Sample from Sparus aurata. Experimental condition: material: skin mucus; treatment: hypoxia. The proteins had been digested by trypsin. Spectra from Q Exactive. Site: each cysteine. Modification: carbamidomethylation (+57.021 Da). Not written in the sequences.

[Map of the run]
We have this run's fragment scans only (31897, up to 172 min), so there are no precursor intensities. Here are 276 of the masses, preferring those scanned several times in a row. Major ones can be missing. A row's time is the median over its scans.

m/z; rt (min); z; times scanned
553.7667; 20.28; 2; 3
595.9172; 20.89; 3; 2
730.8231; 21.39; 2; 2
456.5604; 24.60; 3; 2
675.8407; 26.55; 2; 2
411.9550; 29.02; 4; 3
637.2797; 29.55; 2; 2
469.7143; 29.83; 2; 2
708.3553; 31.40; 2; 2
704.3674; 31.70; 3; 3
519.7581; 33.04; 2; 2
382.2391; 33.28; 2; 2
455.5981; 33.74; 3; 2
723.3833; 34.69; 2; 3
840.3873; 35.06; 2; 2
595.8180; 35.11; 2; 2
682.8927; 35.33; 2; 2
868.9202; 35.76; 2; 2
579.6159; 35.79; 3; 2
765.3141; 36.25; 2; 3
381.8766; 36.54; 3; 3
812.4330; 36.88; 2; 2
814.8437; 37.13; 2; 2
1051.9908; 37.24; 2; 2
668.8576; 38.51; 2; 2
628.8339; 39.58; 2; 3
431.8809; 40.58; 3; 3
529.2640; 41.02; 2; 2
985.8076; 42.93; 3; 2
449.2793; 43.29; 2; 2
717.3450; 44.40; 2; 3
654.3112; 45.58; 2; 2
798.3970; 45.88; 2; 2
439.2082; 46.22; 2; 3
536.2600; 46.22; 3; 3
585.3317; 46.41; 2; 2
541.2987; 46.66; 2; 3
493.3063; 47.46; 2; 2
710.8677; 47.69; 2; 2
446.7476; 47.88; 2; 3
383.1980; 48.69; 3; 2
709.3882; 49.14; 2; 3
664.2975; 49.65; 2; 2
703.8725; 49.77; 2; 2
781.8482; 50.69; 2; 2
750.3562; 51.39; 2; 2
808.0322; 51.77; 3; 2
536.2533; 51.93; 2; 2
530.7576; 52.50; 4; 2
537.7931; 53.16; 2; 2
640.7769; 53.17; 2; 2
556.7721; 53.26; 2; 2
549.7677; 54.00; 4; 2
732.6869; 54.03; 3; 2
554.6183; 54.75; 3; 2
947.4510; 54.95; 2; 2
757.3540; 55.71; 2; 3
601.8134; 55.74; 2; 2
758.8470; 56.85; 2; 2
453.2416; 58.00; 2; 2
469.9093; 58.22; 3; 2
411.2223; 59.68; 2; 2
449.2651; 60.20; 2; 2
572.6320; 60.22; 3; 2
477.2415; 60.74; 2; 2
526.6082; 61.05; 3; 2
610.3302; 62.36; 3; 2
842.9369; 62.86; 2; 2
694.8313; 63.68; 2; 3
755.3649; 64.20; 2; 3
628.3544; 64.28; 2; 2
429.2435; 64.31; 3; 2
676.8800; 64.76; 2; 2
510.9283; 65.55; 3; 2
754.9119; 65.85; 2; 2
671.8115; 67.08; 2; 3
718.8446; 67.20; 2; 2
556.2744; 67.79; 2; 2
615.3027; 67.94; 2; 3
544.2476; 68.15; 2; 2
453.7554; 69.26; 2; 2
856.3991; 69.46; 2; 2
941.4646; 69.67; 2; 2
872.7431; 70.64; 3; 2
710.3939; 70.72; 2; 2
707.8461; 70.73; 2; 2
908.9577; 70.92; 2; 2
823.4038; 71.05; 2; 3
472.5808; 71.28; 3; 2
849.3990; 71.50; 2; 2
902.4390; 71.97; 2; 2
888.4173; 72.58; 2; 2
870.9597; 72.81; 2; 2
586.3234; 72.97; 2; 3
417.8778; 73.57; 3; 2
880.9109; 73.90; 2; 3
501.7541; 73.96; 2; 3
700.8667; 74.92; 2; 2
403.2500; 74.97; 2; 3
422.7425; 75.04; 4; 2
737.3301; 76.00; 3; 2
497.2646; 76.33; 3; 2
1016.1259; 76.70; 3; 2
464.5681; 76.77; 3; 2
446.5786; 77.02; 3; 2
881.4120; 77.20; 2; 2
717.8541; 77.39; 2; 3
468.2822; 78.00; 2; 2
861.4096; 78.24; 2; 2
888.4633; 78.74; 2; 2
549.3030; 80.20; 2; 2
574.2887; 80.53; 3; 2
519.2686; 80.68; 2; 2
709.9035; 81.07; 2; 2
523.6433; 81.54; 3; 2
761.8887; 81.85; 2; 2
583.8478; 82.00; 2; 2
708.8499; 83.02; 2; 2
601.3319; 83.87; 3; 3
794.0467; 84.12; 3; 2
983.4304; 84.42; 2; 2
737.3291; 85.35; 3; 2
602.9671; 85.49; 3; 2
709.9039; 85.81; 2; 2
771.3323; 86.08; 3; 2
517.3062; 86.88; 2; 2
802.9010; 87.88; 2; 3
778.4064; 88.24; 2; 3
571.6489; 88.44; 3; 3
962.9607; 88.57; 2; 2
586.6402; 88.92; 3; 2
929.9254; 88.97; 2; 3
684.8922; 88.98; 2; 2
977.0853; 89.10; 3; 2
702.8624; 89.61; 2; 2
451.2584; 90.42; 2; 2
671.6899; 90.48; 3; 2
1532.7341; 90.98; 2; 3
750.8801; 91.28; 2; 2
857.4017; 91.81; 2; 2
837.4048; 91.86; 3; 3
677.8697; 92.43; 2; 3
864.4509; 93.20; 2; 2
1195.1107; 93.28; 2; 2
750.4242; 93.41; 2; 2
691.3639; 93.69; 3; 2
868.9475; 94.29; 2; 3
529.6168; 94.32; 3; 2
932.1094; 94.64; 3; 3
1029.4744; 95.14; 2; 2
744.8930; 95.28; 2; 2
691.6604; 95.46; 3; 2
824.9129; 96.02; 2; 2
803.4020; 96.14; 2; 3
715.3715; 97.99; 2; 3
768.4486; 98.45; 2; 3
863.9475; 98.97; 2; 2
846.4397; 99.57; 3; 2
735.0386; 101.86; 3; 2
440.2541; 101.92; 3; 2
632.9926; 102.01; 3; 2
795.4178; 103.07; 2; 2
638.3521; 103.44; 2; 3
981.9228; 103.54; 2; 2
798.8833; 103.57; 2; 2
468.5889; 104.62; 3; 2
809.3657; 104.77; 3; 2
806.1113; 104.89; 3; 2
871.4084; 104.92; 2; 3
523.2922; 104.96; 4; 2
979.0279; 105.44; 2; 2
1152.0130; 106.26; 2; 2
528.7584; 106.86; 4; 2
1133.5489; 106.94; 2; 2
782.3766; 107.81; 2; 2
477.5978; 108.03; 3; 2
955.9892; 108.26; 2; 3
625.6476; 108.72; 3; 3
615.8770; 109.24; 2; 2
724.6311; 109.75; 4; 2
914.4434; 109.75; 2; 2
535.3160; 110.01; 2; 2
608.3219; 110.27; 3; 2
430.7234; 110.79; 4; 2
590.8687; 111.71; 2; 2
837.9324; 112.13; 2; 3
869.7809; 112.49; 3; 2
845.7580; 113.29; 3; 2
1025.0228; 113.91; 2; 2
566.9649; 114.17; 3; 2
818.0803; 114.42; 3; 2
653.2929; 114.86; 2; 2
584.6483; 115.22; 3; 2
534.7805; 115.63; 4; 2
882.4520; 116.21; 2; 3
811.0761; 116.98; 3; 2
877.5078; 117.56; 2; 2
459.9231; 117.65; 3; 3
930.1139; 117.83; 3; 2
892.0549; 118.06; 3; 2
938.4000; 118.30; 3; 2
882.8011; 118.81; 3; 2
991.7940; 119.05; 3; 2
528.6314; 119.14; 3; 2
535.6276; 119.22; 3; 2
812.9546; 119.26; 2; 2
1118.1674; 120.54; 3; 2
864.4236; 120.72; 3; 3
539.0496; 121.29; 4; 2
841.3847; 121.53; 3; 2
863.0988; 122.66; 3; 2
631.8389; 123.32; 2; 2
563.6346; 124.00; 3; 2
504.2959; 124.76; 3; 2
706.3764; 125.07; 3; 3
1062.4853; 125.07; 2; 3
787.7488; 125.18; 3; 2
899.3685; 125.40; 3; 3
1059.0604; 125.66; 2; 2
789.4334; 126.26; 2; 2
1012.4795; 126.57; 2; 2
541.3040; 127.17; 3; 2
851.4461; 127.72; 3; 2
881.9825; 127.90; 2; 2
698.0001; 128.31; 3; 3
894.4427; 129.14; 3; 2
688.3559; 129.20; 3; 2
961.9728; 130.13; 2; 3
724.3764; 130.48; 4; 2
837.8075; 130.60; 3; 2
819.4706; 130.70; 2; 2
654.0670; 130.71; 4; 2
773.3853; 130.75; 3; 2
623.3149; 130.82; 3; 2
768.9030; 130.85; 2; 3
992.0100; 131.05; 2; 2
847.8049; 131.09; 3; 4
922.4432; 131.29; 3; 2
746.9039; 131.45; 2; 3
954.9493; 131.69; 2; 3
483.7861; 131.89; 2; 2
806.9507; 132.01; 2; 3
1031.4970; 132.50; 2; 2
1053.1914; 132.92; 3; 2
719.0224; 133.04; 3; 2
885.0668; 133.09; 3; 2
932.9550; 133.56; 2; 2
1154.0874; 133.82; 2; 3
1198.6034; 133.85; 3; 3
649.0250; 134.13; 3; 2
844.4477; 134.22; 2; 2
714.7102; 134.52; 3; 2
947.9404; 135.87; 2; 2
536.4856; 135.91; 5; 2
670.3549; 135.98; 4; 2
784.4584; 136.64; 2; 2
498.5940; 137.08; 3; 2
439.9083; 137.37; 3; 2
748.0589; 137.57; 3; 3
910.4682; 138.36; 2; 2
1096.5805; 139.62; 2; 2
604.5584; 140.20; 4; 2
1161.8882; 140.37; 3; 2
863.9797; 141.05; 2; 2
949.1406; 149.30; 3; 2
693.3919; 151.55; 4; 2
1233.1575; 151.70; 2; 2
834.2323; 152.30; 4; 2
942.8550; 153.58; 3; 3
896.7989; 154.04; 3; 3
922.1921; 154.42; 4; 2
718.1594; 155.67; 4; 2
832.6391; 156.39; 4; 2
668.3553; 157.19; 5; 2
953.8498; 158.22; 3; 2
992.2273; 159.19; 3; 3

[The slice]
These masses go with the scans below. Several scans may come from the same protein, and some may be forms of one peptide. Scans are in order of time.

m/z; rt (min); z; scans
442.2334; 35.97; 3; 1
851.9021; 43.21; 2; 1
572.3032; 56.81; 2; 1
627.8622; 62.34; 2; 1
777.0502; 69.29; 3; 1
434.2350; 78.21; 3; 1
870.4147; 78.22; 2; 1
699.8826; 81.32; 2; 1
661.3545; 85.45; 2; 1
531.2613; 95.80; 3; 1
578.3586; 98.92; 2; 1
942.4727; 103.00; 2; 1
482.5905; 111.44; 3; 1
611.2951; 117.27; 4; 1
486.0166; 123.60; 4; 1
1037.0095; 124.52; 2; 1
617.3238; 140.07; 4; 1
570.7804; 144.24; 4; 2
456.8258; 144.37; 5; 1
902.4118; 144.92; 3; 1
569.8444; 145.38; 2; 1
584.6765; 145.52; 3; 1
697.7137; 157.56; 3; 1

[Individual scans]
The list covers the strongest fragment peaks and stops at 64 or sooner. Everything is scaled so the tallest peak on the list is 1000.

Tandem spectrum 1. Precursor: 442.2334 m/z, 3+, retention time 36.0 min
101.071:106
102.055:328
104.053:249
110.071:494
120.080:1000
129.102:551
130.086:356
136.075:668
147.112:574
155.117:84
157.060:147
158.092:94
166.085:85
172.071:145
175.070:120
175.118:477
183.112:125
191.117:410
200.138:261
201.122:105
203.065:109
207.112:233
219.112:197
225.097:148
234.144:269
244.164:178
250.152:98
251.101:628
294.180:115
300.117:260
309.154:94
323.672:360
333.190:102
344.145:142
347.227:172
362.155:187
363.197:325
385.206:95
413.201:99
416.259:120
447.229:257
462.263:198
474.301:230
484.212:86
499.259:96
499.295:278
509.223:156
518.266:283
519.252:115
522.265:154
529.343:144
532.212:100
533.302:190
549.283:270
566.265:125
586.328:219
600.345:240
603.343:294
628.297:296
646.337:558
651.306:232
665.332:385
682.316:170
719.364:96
Proposed peptide: NLNHSLPSDLSK [99%]
Interpreted peaks:
110.071  imm H
129.102  y1-H2O
130.086  y1-NH3
147.112  y1
200.138  a2
234.144  y2
300.117  int(PSD)
323.672  y6²⁺
347.227  y3
385.206  int(SLPS)
413.201  int(LPSD)
549.283  y5
566.265  b5
646.337  y6

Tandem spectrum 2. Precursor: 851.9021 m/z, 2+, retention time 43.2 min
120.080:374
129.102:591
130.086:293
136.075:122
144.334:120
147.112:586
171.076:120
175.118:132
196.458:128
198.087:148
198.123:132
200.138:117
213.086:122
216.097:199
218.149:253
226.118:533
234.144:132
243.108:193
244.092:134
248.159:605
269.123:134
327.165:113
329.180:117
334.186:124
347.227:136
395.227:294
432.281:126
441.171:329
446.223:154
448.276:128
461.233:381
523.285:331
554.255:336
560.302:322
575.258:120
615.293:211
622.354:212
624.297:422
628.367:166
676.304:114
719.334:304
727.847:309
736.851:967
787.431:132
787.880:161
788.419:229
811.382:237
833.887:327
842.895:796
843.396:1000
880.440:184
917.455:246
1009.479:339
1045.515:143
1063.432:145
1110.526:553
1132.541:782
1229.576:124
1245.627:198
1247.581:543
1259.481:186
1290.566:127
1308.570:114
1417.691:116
Proposed peptide: ETPQHTEEEVGAFTK [99%]
Interpreted peaks:
120.080  imm F
129.102  y1-H2O
130.086  y1-NH3
147.112  y1
198.123  int(PQ-CO)
213.086  b2-H2O
226.118  int(PQ)
248.159  y2
327.165  int(TPQ)
395.227  y3
523.285  y5
575.258  b5-H2O
615.293  y11-H2O²⁺
622.354  y6
624.297  y11²⁺
676.304  b6-H2O
727.847  y13-H2O²⁺
736.851  y13²⁺
842.895  p-H2O²⁺
843.396  p-H2O²⁺ M+1
880.440  y8
1009.479  y9
1063.432  b9-H2O
1110.526  y10
1229.576  y11-H2O
1247.581  y11
1308.570  b12

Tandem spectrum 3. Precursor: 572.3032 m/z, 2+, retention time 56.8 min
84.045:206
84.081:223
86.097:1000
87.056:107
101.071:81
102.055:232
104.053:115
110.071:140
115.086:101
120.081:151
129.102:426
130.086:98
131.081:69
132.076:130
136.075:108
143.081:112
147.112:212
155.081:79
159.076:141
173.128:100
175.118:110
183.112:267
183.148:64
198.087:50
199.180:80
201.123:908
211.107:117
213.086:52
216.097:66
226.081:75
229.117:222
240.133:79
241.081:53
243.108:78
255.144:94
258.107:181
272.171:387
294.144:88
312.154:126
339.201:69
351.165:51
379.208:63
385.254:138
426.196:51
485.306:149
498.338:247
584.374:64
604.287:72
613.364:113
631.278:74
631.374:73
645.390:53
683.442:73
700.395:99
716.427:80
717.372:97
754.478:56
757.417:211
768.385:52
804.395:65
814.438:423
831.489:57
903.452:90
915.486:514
Proposed peptide: EVTGGSDLLPR [99%]
Interpreted peaks:
84.045  imm E-H2O
86.097  imm L/I
102.055  a1
131.081  int(TG-CO)
159.076  int(TG)
175.118  y1
198.087  int(TGG-H2O)
201.123  a2
211.107  b2-H2O
216.097  int(TGG)
229.117  b2
255.144  y2-NH3
272.171  y2
312.154  b3-H2O
379.208  y7²⁺
385.254  y3
426.196  b5-H2O
498.338  y4
613.364  y5
700.395  y6
757.417  y7
814.438  y8
915.486  y9

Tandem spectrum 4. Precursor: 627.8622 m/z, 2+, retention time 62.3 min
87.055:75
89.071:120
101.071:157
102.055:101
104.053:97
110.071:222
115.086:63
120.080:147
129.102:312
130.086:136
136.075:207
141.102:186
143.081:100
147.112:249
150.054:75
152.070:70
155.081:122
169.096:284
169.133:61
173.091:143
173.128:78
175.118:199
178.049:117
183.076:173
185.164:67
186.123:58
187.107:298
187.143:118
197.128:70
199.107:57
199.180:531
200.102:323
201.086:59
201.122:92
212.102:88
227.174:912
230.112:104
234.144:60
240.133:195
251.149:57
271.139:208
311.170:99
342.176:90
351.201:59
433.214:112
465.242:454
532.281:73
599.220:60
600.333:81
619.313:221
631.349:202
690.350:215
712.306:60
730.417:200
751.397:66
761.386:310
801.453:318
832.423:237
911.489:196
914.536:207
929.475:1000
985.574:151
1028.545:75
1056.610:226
Proposed peptide: LLVPAAASVSGNR [99%]
Interpreted peaks:
87.055  imm N
175.118  y1
199.180  a2
212.102  int(AAS-H2O)
227.174  b2
230.112  int(AAS)
240.133  int(PAA)
311.170  int(PAAA)
433.214  y4
465.242  y10²⁺
532.281  y5
619.313  y6
690.350  y7
761.386  y8
832.423  y9
929.475  y10
1028.545  y11

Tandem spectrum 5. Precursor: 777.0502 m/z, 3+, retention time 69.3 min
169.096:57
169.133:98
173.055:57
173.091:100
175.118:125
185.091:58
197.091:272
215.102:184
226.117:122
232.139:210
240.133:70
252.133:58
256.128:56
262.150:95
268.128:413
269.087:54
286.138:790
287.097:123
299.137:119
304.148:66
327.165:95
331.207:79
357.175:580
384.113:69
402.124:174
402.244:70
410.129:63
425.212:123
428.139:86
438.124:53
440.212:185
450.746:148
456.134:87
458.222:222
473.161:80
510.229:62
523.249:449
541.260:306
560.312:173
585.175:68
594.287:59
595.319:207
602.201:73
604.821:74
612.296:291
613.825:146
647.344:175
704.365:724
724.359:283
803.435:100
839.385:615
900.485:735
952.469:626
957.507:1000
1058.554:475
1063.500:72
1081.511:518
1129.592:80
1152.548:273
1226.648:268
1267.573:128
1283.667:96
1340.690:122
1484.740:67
Proposed peptide: (+42.01)-ATAATTAGGTGSGGPATGPVGSGTAVGR [99%]
Interpreted peaks:
169.096  int(PA)
173.091  int(TA)
175.118  y1
197.091  b2-H2O
215.102  b2
226.117  int(GPA)
232.139  y2
256.128  int(TGP)
268.128  b3-H2O
286.138  b3
327.165  int(GPAT)
331.207  y3
357.175  b4
402.244  y4
440.212  b5-H2O
450.746  y10²⁺
458.222  b5
541.260  b6-H2O
560.312  y6
604.821  y14-H2O²⁺
612.296  b7-H2O
613.825  y14²⁺
647.344  y7
704.365  y8
803.435  y9
900.485  y10
957.507  y11
1058.554  y12
1129.592  y13
1226.648  y14
1283.667  y15
1340.690  y16
1484.740  y18

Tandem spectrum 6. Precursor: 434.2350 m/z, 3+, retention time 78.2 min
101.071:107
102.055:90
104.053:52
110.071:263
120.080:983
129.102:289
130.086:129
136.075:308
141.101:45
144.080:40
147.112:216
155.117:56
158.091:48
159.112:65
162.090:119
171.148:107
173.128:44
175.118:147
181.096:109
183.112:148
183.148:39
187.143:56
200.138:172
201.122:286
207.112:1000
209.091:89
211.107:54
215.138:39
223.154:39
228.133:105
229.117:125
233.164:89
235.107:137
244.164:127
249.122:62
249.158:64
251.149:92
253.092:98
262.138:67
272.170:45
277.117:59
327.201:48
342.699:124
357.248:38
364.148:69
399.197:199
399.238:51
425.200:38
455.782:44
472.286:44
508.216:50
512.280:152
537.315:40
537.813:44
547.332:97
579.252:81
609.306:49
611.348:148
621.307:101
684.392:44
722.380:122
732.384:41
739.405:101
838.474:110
Proposed peptide: SFEVVQVLHDK [99%]
Interpreted peaks:
101.071  imm Q
102.055  imm E
110.071  imm H
120.080  imm F
129.102  y1-H2O
130.086  y1-NH3
147.112  y1
200.138  int(VQ-CO)
201.122  int(EV-CO)
207.112  a2
211.107  int(EV-H2O)
223.154  int(LH-CO)
228.133  int(VQ)
229.117  int(EV)
235.107  b2
249.122  int(FE-CO)
251.149  int(LH)
253.092  int(HD)
262.138  y2
277.117  int(FE)
327.201  int(VVQ)
364.148  b3
399.197  y3
512.280  y4
611.348  y5
722.380  y6-NH3
739.405  y6
838.474  y7

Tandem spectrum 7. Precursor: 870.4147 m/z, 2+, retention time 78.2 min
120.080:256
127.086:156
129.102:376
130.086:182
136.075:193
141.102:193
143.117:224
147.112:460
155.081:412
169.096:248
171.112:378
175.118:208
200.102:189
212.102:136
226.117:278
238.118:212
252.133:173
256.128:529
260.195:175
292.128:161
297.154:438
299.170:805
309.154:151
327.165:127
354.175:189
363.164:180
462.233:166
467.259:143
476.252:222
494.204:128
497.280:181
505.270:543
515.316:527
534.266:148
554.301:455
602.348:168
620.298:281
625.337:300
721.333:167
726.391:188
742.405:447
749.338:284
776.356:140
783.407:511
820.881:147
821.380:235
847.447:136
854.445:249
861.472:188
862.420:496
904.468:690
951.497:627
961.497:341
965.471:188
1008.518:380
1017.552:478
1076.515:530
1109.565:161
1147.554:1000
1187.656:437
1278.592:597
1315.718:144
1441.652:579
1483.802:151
Proposed peptide: VAQYMADVLEDSRDK [99%]
Interpreted peaks:
129.102  y1-H2O
130.086  y1-NH3
136.075  imm Y
143.117  a2
147.112  y1
171.112  b2
299.170  b3
363.164  int(AQY)
462.233  b4
494.204  int(AQYM)
505.270  y4
620.298  y5
721.333  y12²⁺
749.338  y6
776.356  y13-H2O²⁺
820.881  y14²⁺
821.380  y14²⁺ M+1
862.420  y7
961.497  y8
1076.515  y9
1147.554  y10
1278.592  y11
1441.652  y12

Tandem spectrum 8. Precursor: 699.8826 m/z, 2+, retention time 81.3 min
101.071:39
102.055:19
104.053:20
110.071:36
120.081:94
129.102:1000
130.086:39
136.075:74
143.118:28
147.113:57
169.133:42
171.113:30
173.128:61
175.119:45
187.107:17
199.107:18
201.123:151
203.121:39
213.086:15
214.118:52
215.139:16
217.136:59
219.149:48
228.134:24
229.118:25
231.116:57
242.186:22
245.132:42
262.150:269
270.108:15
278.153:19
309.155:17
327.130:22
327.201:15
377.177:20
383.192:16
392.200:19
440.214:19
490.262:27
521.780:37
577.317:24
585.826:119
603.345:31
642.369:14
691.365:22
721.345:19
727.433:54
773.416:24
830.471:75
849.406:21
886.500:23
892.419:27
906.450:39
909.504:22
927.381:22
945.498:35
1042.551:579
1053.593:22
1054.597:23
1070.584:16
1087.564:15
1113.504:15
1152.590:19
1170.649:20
Proposed peptide: DIKPDNLLLDSR [99%]
Interpreted peaks:
175.119  y1
201.123  a2
229.118  b2
262.150  y2
327.130  int(PDN)
377.177  y3
440.214  int(PDNL)
490.262  y4
521.780  y9²⁺
577.317  y10-NH3²⁺
585.826  y10²⁺
603.345  y5
642.369  y11²⁺
691.365  p-NH3²⁺
830.471  y7
909.504  b8
945.498  y8
1042.551  y9
1170.649  y10

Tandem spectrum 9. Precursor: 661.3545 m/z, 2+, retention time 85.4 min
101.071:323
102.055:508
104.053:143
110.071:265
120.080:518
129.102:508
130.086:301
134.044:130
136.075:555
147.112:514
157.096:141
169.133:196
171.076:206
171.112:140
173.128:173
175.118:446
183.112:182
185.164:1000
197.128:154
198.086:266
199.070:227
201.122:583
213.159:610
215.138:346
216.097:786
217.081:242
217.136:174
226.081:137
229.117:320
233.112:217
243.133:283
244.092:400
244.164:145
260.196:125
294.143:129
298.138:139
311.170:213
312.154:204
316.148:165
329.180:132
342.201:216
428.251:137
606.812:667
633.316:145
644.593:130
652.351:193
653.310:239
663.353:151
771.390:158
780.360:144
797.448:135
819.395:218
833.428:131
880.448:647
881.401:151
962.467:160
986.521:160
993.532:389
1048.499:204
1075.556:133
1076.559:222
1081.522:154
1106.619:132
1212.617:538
Proposed peptide: QSIISENYLVR [90%]
Interpreted peaks:
101.071  a1
102.055  imm E
136.075  imm Y
175.118  y1
198.086  b2-H2O
199.070  b2-NH3
216.097  b2
311.170  b3-H2O
312.154  b3-NH3
329.180  b3
652.351  p-H2O²⁺
880.448  y7
993.532  y8
1106.619  y9

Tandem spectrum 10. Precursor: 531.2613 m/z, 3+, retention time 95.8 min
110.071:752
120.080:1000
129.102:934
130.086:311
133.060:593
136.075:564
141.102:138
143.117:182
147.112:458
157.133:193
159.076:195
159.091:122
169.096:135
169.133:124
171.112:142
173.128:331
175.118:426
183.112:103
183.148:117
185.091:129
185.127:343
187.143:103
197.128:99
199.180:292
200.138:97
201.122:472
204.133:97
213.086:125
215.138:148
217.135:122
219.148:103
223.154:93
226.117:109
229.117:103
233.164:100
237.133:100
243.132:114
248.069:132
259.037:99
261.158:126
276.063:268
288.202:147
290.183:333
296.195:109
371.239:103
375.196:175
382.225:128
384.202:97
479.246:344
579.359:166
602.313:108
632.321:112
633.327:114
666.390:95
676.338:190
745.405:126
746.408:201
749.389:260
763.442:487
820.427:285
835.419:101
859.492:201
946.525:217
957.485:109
Proposed peptide: DCIFVHAGGFIGGNK [99%]
Interpreted peaks:
110.071  imm H
120.080  imm F
129.102  y1-H2O
130.086  y1-NH3
147.112  y1
248.069  a2
276.063  b2
375.196  y4
384.202  int(FVH)
479.246  y10²⁺
602.313  y12²⁺
749.389  y8
820.427  y9
957.485  y10

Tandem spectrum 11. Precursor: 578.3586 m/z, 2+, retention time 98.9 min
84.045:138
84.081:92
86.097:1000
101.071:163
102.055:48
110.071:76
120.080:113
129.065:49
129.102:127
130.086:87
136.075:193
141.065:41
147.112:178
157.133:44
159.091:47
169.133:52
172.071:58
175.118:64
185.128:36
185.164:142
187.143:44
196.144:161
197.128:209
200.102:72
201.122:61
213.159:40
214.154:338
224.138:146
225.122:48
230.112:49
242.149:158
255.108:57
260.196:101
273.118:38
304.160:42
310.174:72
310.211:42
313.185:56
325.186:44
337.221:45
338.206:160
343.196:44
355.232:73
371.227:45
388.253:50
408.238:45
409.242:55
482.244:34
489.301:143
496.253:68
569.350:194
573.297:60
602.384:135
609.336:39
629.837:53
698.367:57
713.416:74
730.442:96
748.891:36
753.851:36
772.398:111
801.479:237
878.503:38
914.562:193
Proposed peptide: QLLAQLTQLK [99%]
Interpreted peaks:
84.045  imm Q-NH3
84.081  imm K-NH3
86.097  imm L/I
101.071  a1
129.102  y1-H2O
130.086  y1-NH3
147.112  y1
157.133  int(LA-CO)
185.128  int(LA)
200.102  int(AQ)
214.154  a2
224.138  b2-H2O
225.122  b2-NH3
230.112  int(TQ)
242.149  b2
260.196  y2
313.185  int(LAQ)
325.186  int(QLT-H2O)
337.221  b3-H2O
338.206  b3-NH3
343.196  int(QLT)
355.232  b3
371.227  y3-NH3
388.253  y3
409.242  b4-NH3
489.301  y4
569.350  p-H2O²⁺
602.384  y5
713.416  y6-NH3
730.442  y6
801.479  y7
878.503  b8-H2O
914.562  y8

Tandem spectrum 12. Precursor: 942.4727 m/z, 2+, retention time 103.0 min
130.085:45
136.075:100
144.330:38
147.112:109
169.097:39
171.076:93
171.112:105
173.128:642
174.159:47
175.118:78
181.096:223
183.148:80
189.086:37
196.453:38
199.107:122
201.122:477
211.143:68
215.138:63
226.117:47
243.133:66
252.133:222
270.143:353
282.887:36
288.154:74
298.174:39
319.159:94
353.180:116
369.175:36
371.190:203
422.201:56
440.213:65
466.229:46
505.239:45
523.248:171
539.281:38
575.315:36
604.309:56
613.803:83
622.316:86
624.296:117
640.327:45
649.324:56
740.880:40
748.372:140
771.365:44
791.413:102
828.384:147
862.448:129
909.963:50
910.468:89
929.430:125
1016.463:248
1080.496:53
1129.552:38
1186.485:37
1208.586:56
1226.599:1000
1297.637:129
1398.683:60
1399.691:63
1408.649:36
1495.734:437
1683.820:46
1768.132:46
Proposed peptide: TVSTPTAPISTGFTGFGDK [99%]
Interpreted peaks:
130.085  y1-NH3
147.112  y1
169.097  int(AP)
171.076  int(ST-H2O)
171.112  int(TP-CO)
173.128  a2
181.096  int(TP-H2O)
183.148  int(PI-CO)
189.086  int(ST)
199.107  int(TP)
201.122  b2
211.143  int(PI)
270.143  b3-H2O
288.154  b3
298.174  int(PIS)
319.159  y3
371.190  b4-H2O
466.229  y4
505.239  y5-H2O
523.248  y5
613.803  y12²⁺
624.296  y6
640.327  b7-H2O
649.324  y13²⁺
748.372  y15²⁺
771.365  y7
828.384  y8
929.430  y9
1016.463  y10
1129.552  y11
1208.586  y12-H2O
1226.599  y12
1297.637  y13
1398.683  y14
1399.691  y14 M+1
1495.734  y15
1683.820  y17

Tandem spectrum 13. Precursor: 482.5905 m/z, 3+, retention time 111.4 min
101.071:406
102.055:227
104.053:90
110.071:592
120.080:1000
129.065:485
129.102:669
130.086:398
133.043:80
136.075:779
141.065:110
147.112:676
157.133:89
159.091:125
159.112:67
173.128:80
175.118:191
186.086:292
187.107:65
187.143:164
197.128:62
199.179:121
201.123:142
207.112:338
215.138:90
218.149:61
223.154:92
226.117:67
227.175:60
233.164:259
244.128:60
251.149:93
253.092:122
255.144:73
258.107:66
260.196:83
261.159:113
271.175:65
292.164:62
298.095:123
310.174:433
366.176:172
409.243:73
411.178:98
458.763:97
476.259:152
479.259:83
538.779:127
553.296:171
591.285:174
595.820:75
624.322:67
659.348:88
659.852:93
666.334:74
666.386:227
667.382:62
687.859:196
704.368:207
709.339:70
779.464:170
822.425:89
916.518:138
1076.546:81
Proposed peptide: AGGALCHILGSVYK [99%]
Interpreted peaks:
101.071  a2
110.071  imm H
129.065  b2
129.102  y1-H2O
130.086  y1-NH3
133.043  imm C(cam)
136.075  imm Y
147.112  y1
159.112  int(SV-CO)
186.086  b3
187.107  int(SV)
199.179  int(IL-CO)
223.154  int(HI-CO)
226.117  int(GSV-H2O)
227.175  int(IL)
244.128  int(GSV)
251.149  int(HI)
292.164  y2-H2O
298.095  int(CH)
310.174  y2
409.243  y3
411.178  int(LCH)
458.763  y8²⁺
538.779  y9²⁺
553.296  y5
659.348  y12²⁺
659.852  y12²⁺ M+1
666.386  y6
687.859  y13²⁺
779.464  y7
916.518  y8
1076.546  y9

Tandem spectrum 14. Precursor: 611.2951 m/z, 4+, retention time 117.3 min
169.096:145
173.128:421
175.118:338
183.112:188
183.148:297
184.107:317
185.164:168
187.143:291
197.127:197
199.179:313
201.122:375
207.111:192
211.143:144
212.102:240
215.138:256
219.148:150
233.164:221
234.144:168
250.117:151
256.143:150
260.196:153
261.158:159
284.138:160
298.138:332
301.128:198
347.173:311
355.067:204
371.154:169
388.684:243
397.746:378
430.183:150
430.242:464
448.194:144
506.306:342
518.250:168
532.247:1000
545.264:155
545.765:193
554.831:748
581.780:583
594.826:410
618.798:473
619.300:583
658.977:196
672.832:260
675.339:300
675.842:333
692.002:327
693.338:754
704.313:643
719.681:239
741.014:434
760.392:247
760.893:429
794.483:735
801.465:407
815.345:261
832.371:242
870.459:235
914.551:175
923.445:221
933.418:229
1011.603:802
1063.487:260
Proposed peptide: GRHQVDPSGEVLSFTQGGCPWK [90%]
Interpreted peaks:
207.111  y3-NH3²⁺
347.173  b6²⁺
371.154  int(PSGE)
430.242  y3
532.247  b10²⁺
581.780  b11²⁺
672.832  b13-H2O²⁺
693.338  b6
704.313  y6
815.345  y7-NH3
832.371  y7
933.418  y8
1063.487  b10

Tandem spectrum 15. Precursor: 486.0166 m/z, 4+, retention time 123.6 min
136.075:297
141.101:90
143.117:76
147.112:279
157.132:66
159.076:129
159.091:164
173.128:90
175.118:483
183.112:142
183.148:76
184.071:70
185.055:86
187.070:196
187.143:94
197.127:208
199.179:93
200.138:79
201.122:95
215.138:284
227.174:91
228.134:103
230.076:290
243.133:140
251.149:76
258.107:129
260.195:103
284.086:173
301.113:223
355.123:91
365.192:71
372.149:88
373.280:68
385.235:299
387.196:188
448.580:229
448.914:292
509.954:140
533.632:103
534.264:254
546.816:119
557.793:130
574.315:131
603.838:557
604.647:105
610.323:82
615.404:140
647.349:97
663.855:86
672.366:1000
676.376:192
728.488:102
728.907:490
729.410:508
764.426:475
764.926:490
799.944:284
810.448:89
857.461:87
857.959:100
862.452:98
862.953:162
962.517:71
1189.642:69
Proposed peptide: INDAALHNIFRPYIQR [99%]
Interpreted peaks:
136.075  imm Y
159.076  int(DA-CO)
175.118  y1
187.070  int(DA)
200.138  a2
228.134  b2
230.076  int(ND)
251.149  int(LH)
258.107  int(DAA)
301.113  int(NDA)
365.192  int(LHN)
372.149  int(NDAA)
448.580  y10³⁺
448.914  y10³⁺ M+1
509.954  y12³⁺
533.632  y13³⁺
546.816  y8²⁺
603.838  y9²⁺
663.855  y10-NH3²⁺
672.366  y10²⁺
676.376  y5
728.907  y11²⁺
729.410  y11²⁺ M+1
764.426  y12²⁺
764.926  y12²⁺ M+1
799.944  y13²⁺
857.461  y14²⁺
857.959  y14²⁺ M+1
1189.642  y9-NH3

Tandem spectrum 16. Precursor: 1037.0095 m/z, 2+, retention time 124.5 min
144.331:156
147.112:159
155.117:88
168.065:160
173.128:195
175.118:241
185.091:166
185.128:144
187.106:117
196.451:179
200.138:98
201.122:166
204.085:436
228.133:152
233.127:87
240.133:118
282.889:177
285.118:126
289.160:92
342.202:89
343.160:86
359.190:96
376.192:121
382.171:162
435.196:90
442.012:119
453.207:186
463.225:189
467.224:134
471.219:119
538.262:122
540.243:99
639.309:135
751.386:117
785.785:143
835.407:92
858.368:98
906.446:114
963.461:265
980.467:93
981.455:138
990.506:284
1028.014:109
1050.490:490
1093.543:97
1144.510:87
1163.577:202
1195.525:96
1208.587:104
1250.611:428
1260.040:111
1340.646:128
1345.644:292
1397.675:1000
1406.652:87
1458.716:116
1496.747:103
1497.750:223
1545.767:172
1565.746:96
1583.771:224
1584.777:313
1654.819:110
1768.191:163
Proposed peptide: no confident match

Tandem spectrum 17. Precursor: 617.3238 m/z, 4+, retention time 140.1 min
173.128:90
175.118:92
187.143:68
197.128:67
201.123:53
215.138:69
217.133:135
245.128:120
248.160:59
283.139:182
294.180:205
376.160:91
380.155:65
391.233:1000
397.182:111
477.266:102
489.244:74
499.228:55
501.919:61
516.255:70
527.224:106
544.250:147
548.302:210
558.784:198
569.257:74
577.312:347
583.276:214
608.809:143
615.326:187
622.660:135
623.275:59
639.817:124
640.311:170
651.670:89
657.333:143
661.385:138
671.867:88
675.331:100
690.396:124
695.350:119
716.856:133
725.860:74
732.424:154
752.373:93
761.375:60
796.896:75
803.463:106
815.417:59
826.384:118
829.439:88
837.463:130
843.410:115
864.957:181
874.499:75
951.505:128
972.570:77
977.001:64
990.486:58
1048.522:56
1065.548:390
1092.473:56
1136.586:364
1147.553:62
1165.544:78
Proposed peptide: KLEHDIEEGNIATAAAAALASAATK [99%]
Interpreted peaks:
248.160  y2
477.266  y5
548.302  y6
583.276  b10²⁺
639.817  b11²⁺
661.385  y7
675.331  b12²⁺
716.856  b13-H2O²⁺
725.860  b13²⁺
732.424  y8
752.373  b14-H2O²⁺
761.375  b14²⁺
796.896  b15²⁺
803.463  y9
874.499  y10
1048.522  y22²⁺
1065.548  b22-H2O²⁺
1165.544  b10

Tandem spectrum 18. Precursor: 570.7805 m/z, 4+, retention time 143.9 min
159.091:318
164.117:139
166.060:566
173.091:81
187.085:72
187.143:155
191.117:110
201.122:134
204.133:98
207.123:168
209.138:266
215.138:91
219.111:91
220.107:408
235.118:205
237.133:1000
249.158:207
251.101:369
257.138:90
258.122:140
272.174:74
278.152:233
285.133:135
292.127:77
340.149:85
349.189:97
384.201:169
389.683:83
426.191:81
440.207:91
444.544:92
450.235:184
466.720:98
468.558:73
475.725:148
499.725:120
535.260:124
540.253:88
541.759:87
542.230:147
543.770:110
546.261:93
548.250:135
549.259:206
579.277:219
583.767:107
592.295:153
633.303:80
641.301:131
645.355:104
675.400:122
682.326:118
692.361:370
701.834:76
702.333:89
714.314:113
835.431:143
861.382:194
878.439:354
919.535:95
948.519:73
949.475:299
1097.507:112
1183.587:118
Proposed peptide: VHFAGEHTAFPHAWIETAMK [99%]
Interpreted peaks:
159.091  imm W
173.091  int(TA)
191.117  int(FA-CO)
207.123  int(PH-CO)
209.138  a2
219.111  int(FA)
235.118  int(PH)
237.133  b2
257.138  int(HF-CO)
258.122  int(AW)
278.152  y2
285.133  int(HF)
349.189  y3
384.201  b3
389.683  b7²⁺
440.207  b8²⁺
444.544  b12³⁺
450.235  y4
466.720  b9-H2O²⁺
475.725  b9²⁺
535.260  y9-NH3²⁺
540.253  b10-H2O²⁺
543.770  y9²⁺
549.259  b10²⁺
579.277  y5
592.295  y10²⁺
641.301  b6
692.361  y6
701.834  b13²⁺
702.333  b13²⁺ M+1
878.439  y7
949.475  y8
1097.507  b10
1183.587  y10

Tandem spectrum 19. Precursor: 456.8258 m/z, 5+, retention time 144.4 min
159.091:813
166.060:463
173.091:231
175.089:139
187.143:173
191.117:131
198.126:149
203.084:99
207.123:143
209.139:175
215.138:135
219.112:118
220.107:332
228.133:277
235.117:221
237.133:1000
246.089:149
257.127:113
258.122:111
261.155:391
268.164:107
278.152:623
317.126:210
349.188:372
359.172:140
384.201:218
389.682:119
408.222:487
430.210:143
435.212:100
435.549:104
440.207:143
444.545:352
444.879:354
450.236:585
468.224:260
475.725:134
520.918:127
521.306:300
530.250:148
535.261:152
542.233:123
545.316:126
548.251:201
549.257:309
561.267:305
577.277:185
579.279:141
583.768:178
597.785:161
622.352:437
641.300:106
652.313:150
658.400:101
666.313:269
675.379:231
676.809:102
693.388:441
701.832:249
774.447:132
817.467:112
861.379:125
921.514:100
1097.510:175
The same neutral mass as scan 18, at another charge. Recurring here: that scan's b10, b10²⁺, b12³⁺, b13²⁺, y2, y3, y4 and y5.
Proposed peptide: VHFAGEHTAFPHAWIETAMK [99%]
Interpreted peaks:
159.091  imm W
173.091  int(TA)
175.089  int(AM-CO)
191.117  int(FA-CO)
203.084  int(AM)
207.123  int(PH-CO)
209.139  a2
219.112  int(FA)
235.117  int(PH)
237.133  b2
258.122  int(AW)
278.152  y2
349.188  y3
384.201  b3
389.682  b7²⁺
440.207  b8²⁺
444.545  b12³⁺
444.879  b12³⁺ M+1
450.236  y4
468.224  b13³⁺
475.725  b9²⁺
530.250  b14³⁺
535.261  y9-NH3²⁺
549.257  b10²⁺
561.267  y5-H2O
579.279  y5
597.785  b11²⁺
641.300  b6
666.313  b12²⁺
701.832  b13²⁺
1097.510  b10

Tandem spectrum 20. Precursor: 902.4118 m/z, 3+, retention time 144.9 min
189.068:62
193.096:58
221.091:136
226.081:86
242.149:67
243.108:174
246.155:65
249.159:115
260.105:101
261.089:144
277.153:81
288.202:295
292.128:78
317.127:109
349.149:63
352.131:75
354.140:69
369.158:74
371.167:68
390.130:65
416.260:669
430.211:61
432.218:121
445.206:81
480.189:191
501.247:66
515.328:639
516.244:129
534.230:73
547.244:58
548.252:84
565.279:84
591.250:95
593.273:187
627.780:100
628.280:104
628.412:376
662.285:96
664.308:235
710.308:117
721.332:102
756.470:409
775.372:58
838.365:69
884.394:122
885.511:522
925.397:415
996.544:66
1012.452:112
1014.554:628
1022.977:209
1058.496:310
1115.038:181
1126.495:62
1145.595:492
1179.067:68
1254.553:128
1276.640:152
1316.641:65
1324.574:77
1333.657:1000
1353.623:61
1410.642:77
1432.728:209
Proposed peptide: LYESFVEEVDAVDNGISQYDGEAR [90%]
Interpreted peaks:
246.155  y2
249.159  a2
277.153  b2
432.218  y4
547.244  y5
548.252  y10²⁺
710.308  y6
838.365  y7
925.397  y8
1324.574  y12

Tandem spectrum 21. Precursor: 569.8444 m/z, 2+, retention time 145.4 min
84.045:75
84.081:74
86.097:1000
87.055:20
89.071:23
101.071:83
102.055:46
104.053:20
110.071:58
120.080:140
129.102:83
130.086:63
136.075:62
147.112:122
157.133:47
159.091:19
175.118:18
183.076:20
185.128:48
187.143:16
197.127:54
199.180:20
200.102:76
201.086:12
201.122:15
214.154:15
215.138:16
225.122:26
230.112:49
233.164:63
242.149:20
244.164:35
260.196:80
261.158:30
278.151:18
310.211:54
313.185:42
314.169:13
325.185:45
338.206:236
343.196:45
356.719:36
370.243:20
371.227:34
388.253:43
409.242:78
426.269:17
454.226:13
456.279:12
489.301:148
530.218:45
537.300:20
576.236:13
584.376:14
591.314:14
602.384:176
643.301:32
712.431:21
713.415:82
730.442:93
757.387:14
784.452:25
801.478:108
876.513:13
Relative to scan 11, the neutral mass is about 17.03 Da lighter. Shared peaks include scan 11's y1, y2, y3, y4, y5, y6 and y7. Shifted by that mass: scan 11's b2 to 225.122, b3 to 338.206.
Proposed peptide: (-17.03)-QLLAQLTQLK [99%]
Interpreted peaks:
84.045  a1
84.081  imm K-NH3
86.097  imm L/I
101.071  imm Q
129.102  y1-H2O
130.086  y1-NH3
147.112  y1
157.133  int(LA-CO)
185.128  int(LA)
187.143  int(LT-CO)
197.127  a2
200.102  int(AQ)
214.154  int(QL-CO)
215.138  int(LT)
225.122  b2
230.112  int(TQ)
242.149  int(QL)
260.196  y2
310.211  a3
313.185  int(LAQ)
325.185  int(QLT-H2O)
338.206  b3
343.196  int(QLT)
356.719  y6-H2O²⁺
370.243  y3-H2O
371.227  y3-NH3
388.253  y3
409.242  b4
426.269  int(LLAQ)
456.279  int(LTQL)
489.301  y4
537.300  b5
584.376  y5-H2O
602.384  y5
712.431  y6-H2O
713.415  y6-NH3
730.442  y6
784.452  y7-NH3
801.478  y7

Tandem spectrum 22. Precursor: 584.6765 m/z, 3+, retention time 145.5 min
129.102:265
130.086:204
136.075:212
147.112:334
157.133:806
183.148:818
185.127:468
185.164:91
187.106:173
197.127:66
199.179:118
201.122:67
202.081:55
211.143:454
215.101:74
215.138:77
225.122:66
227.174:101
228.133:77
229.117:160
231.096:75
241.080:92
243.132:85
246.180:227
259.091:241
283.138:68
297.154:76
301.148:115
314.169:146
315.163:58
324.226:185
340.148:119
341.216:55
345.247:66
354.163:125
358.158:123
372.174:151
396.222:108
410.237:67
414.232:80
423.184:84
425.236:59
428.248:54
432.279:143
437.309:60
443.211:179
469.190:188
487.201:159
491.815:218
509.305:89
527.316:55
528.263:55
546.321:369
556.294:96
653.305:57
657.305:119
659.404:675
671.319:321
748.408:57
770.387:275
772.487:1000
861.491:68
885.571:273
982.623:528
Proposed peptide: ALEELDVPILLNSVVK [99%]
Interpreted peaks:
129.102  y1-H2O
130.086  y1-NH3
147.112  y1
157.133  a2
183.148  int(PI-CO)
185.127  b2
187.106  int(SV)
197.127  int(VP)
199.179  int(IL-CO)
201.122  int(LD-CO)
202.081  int(NS)
211.143  int(PI)
215.101  int(DV)
215.138  int(LE-CO)
225.122  int(LE-H2O)
227.174  int(IL)
228.133  int(LN)
229.117  int(LD)
231.096  int(EE-CO)
241.080  int(EE-H2O)
243.132  int(LE)
246.180  y2
259.091  int(EE)
283.138  int(NSV-H2O)
297.154  int(LNS-H2O)
301.148  int(NSV)
314.169  b3
315.163  int(LNS)
324.226  int(PIL)
340.148  int(ELD-H2O)
341.216  int(LLN)
345.247  y3
354.163  int(LEE-H2O)
358.158  int(ELD)
372.174  int(LEE)
414.232  int(LNSV)
425.236  int(LDVP)
428.248  int(LLNS)
432.279  y4
437.309  int(PILL)
443.211  b4
487.201  int(EELD)
491.815  y9²⁺
546.321  y5
556.294  b5
653.305  b6-H2O
659.404  y6
671.319  b6
770.387  b7
772.487  y7
885.571  y8
982.623  y9

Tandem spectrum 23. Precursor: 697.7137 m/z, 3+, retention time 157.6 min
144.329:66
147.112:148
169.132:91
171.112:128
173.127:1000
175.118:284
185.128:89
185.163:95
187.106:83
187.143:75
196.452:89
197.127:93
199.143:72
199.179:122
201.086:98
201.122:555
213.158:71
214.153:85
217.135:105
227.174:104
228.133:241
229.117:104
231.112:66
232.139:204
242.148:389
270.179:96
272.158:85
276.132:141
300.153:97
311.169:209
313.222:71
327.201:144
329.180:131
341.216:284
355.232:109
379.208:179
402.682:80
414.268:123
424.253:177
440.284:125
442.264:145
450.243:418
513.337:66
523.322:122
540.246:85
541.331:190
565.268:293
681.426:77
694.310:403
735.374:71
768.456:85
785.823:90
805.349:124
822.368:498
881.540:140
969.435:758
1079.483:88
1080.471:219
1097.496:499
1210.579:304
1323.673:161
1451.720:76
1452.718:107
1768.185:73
Proposed peptide: SLAGLVVQLLQFQEDAFGR [99%]
Interpreted peaks:
171.112  int(GL)
173.127  a2
175.118  y1
185.128  int(LA)
185.163  int(LV-CO)
199.143  int(VV)
199.179  int(LL-CO)
201.122  b2
213.158  int(LV)
214.153  int(QL-CO)
227.174  int(LL)
228.133  int(VQ)
232.139  y2
242.148  int(QL)
270.179  int(GLV)
272.158  b3
276.132  int(QF)
311.169  b4-H2O
327.201  int(VVQ)
329.180  b4
341.216  int(VQL)
355.232  int(QLL)
379.208  y3
402.682  y7-H2O²⁺
414.268  a5
424.253  b5-H2O
440.284  int(LVVQ)
442.264  b5
450.243  y4
513.337  a6
523.322  b6-H2O
540.246  y9-H2O²⁺
541.331  b6
565.268  y5
694.310  y6
768.456  b8
805.349  y7-NH3
822.368  y7
881.540  b9
969.435  y8
1079.483  y9-H2O
1080.471  y9-NH3
1097.496  y9
1210.579  y10
1323.673  y11
1451.720  y12
1452.718  y12 M+1

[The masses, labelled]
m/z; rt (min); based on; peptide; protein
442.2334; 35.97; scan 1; NLNHSLPSDLSK; STK38
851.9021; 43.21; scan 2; ETPQHTEEEVGAFTK; CBP3
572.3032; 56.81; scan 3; EVTGGSDLLPR; Amine oxidase (A0A671U7Z9)
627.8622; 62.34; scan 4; LLVPAAASVSGNR; ptdss1b
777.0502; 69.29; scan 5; (+42.01)-ATAATTAGGTGSGGPATGPVGSGTAVGR; smarcc1a
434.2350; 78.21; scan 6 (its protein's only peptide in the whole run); SFEVVQVLHDK; rhebl1 (rests on one peptide)
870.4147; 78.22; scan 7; VAQYMADVLEDSRDK; ATP6V1C1
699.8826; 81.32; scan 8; DIKPDNLLLDSR; STK38
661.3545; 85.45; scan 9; QSIISENYLVR; DOCK2
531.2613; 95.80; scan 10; DCIFVHAGGFIGGNK; MYG1
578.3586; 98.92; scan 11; QLLAQLTQLK; MYG1
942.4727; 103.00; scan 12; TVSTPTAPISTGFTGFGDK; ptdss1b
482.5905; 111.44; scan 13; AGGALCHILGSVYK; smarcc1a
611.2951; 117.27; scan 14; GRHQVDPSGEVLSFTQGGCPWK; MYG1
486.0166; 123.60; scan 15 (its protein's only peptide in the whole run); INDAALHNIFRPYIQR; TNPO3 (rests on one peptide)
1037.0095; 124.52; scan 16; unlabelled; -
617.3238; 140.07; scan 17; KLEHDIEEGNIATAAAAALASAATK; smarcc1a
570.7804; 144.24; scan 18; VHFAGEHTAFPHAWIETAMK; Amine oxidase (A0A671U7Z9)
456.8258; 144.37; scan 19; VHFAGEHTAFPHAWIETAMK; Amine oxidase (A0A671U7Z9)
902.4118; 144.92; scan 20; LYESFVEEVDAVDNGISQYDGEAR; MYG1
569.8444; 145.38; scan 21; (-17.03)-QLLAQLTQLK; MYG1
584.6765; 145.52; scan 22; ALEELDVPILLNSVVK; Amine oxidase (A0A671U7Z9)
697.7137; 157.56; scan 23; SLAGLVVQLLQFQEDAFGR; smarcc1a

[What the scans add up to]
- Scans 1 and 8: 2 peptides of non-specific serine/threonine protein kinase (STK38, A0A671VT25). These scans cover residues 212-223 and 248-259 of its 470 residues.
- Scans 3, 18, 19 and 22: 3 peptides of Amine oxidase (LOC115589981, A0A671U7Z9). These scans cover residues 276-286, 291-306 and 495-514 of its 542 residues.
- Scans 4 and 12: 2 peptides of Nuclear pore complex protein Nup153 (ptdss1b, A0A671U210). These scans cover residues 381-393 and 799-817 of its 1557 residues.
- Scans 5, 13, 17 and 23: 4 peptides of SWI/SNF related, matrix associated, actin dependent regulator of chromatin subfamily c member 2 (smarcc1a, A0A671UVZ3). These scans cover residues 2-29, 73-91, 111-124 and 872-896 of its 1138 residues.
- Scans 10, 11, 14, 20 and 21: 4 peptides of Myg1 exonuclease (MYG1, A0A671Y9K1). These scans cover residues 164-173, 186-209, 273-294 and 360-374 of its 399 residues.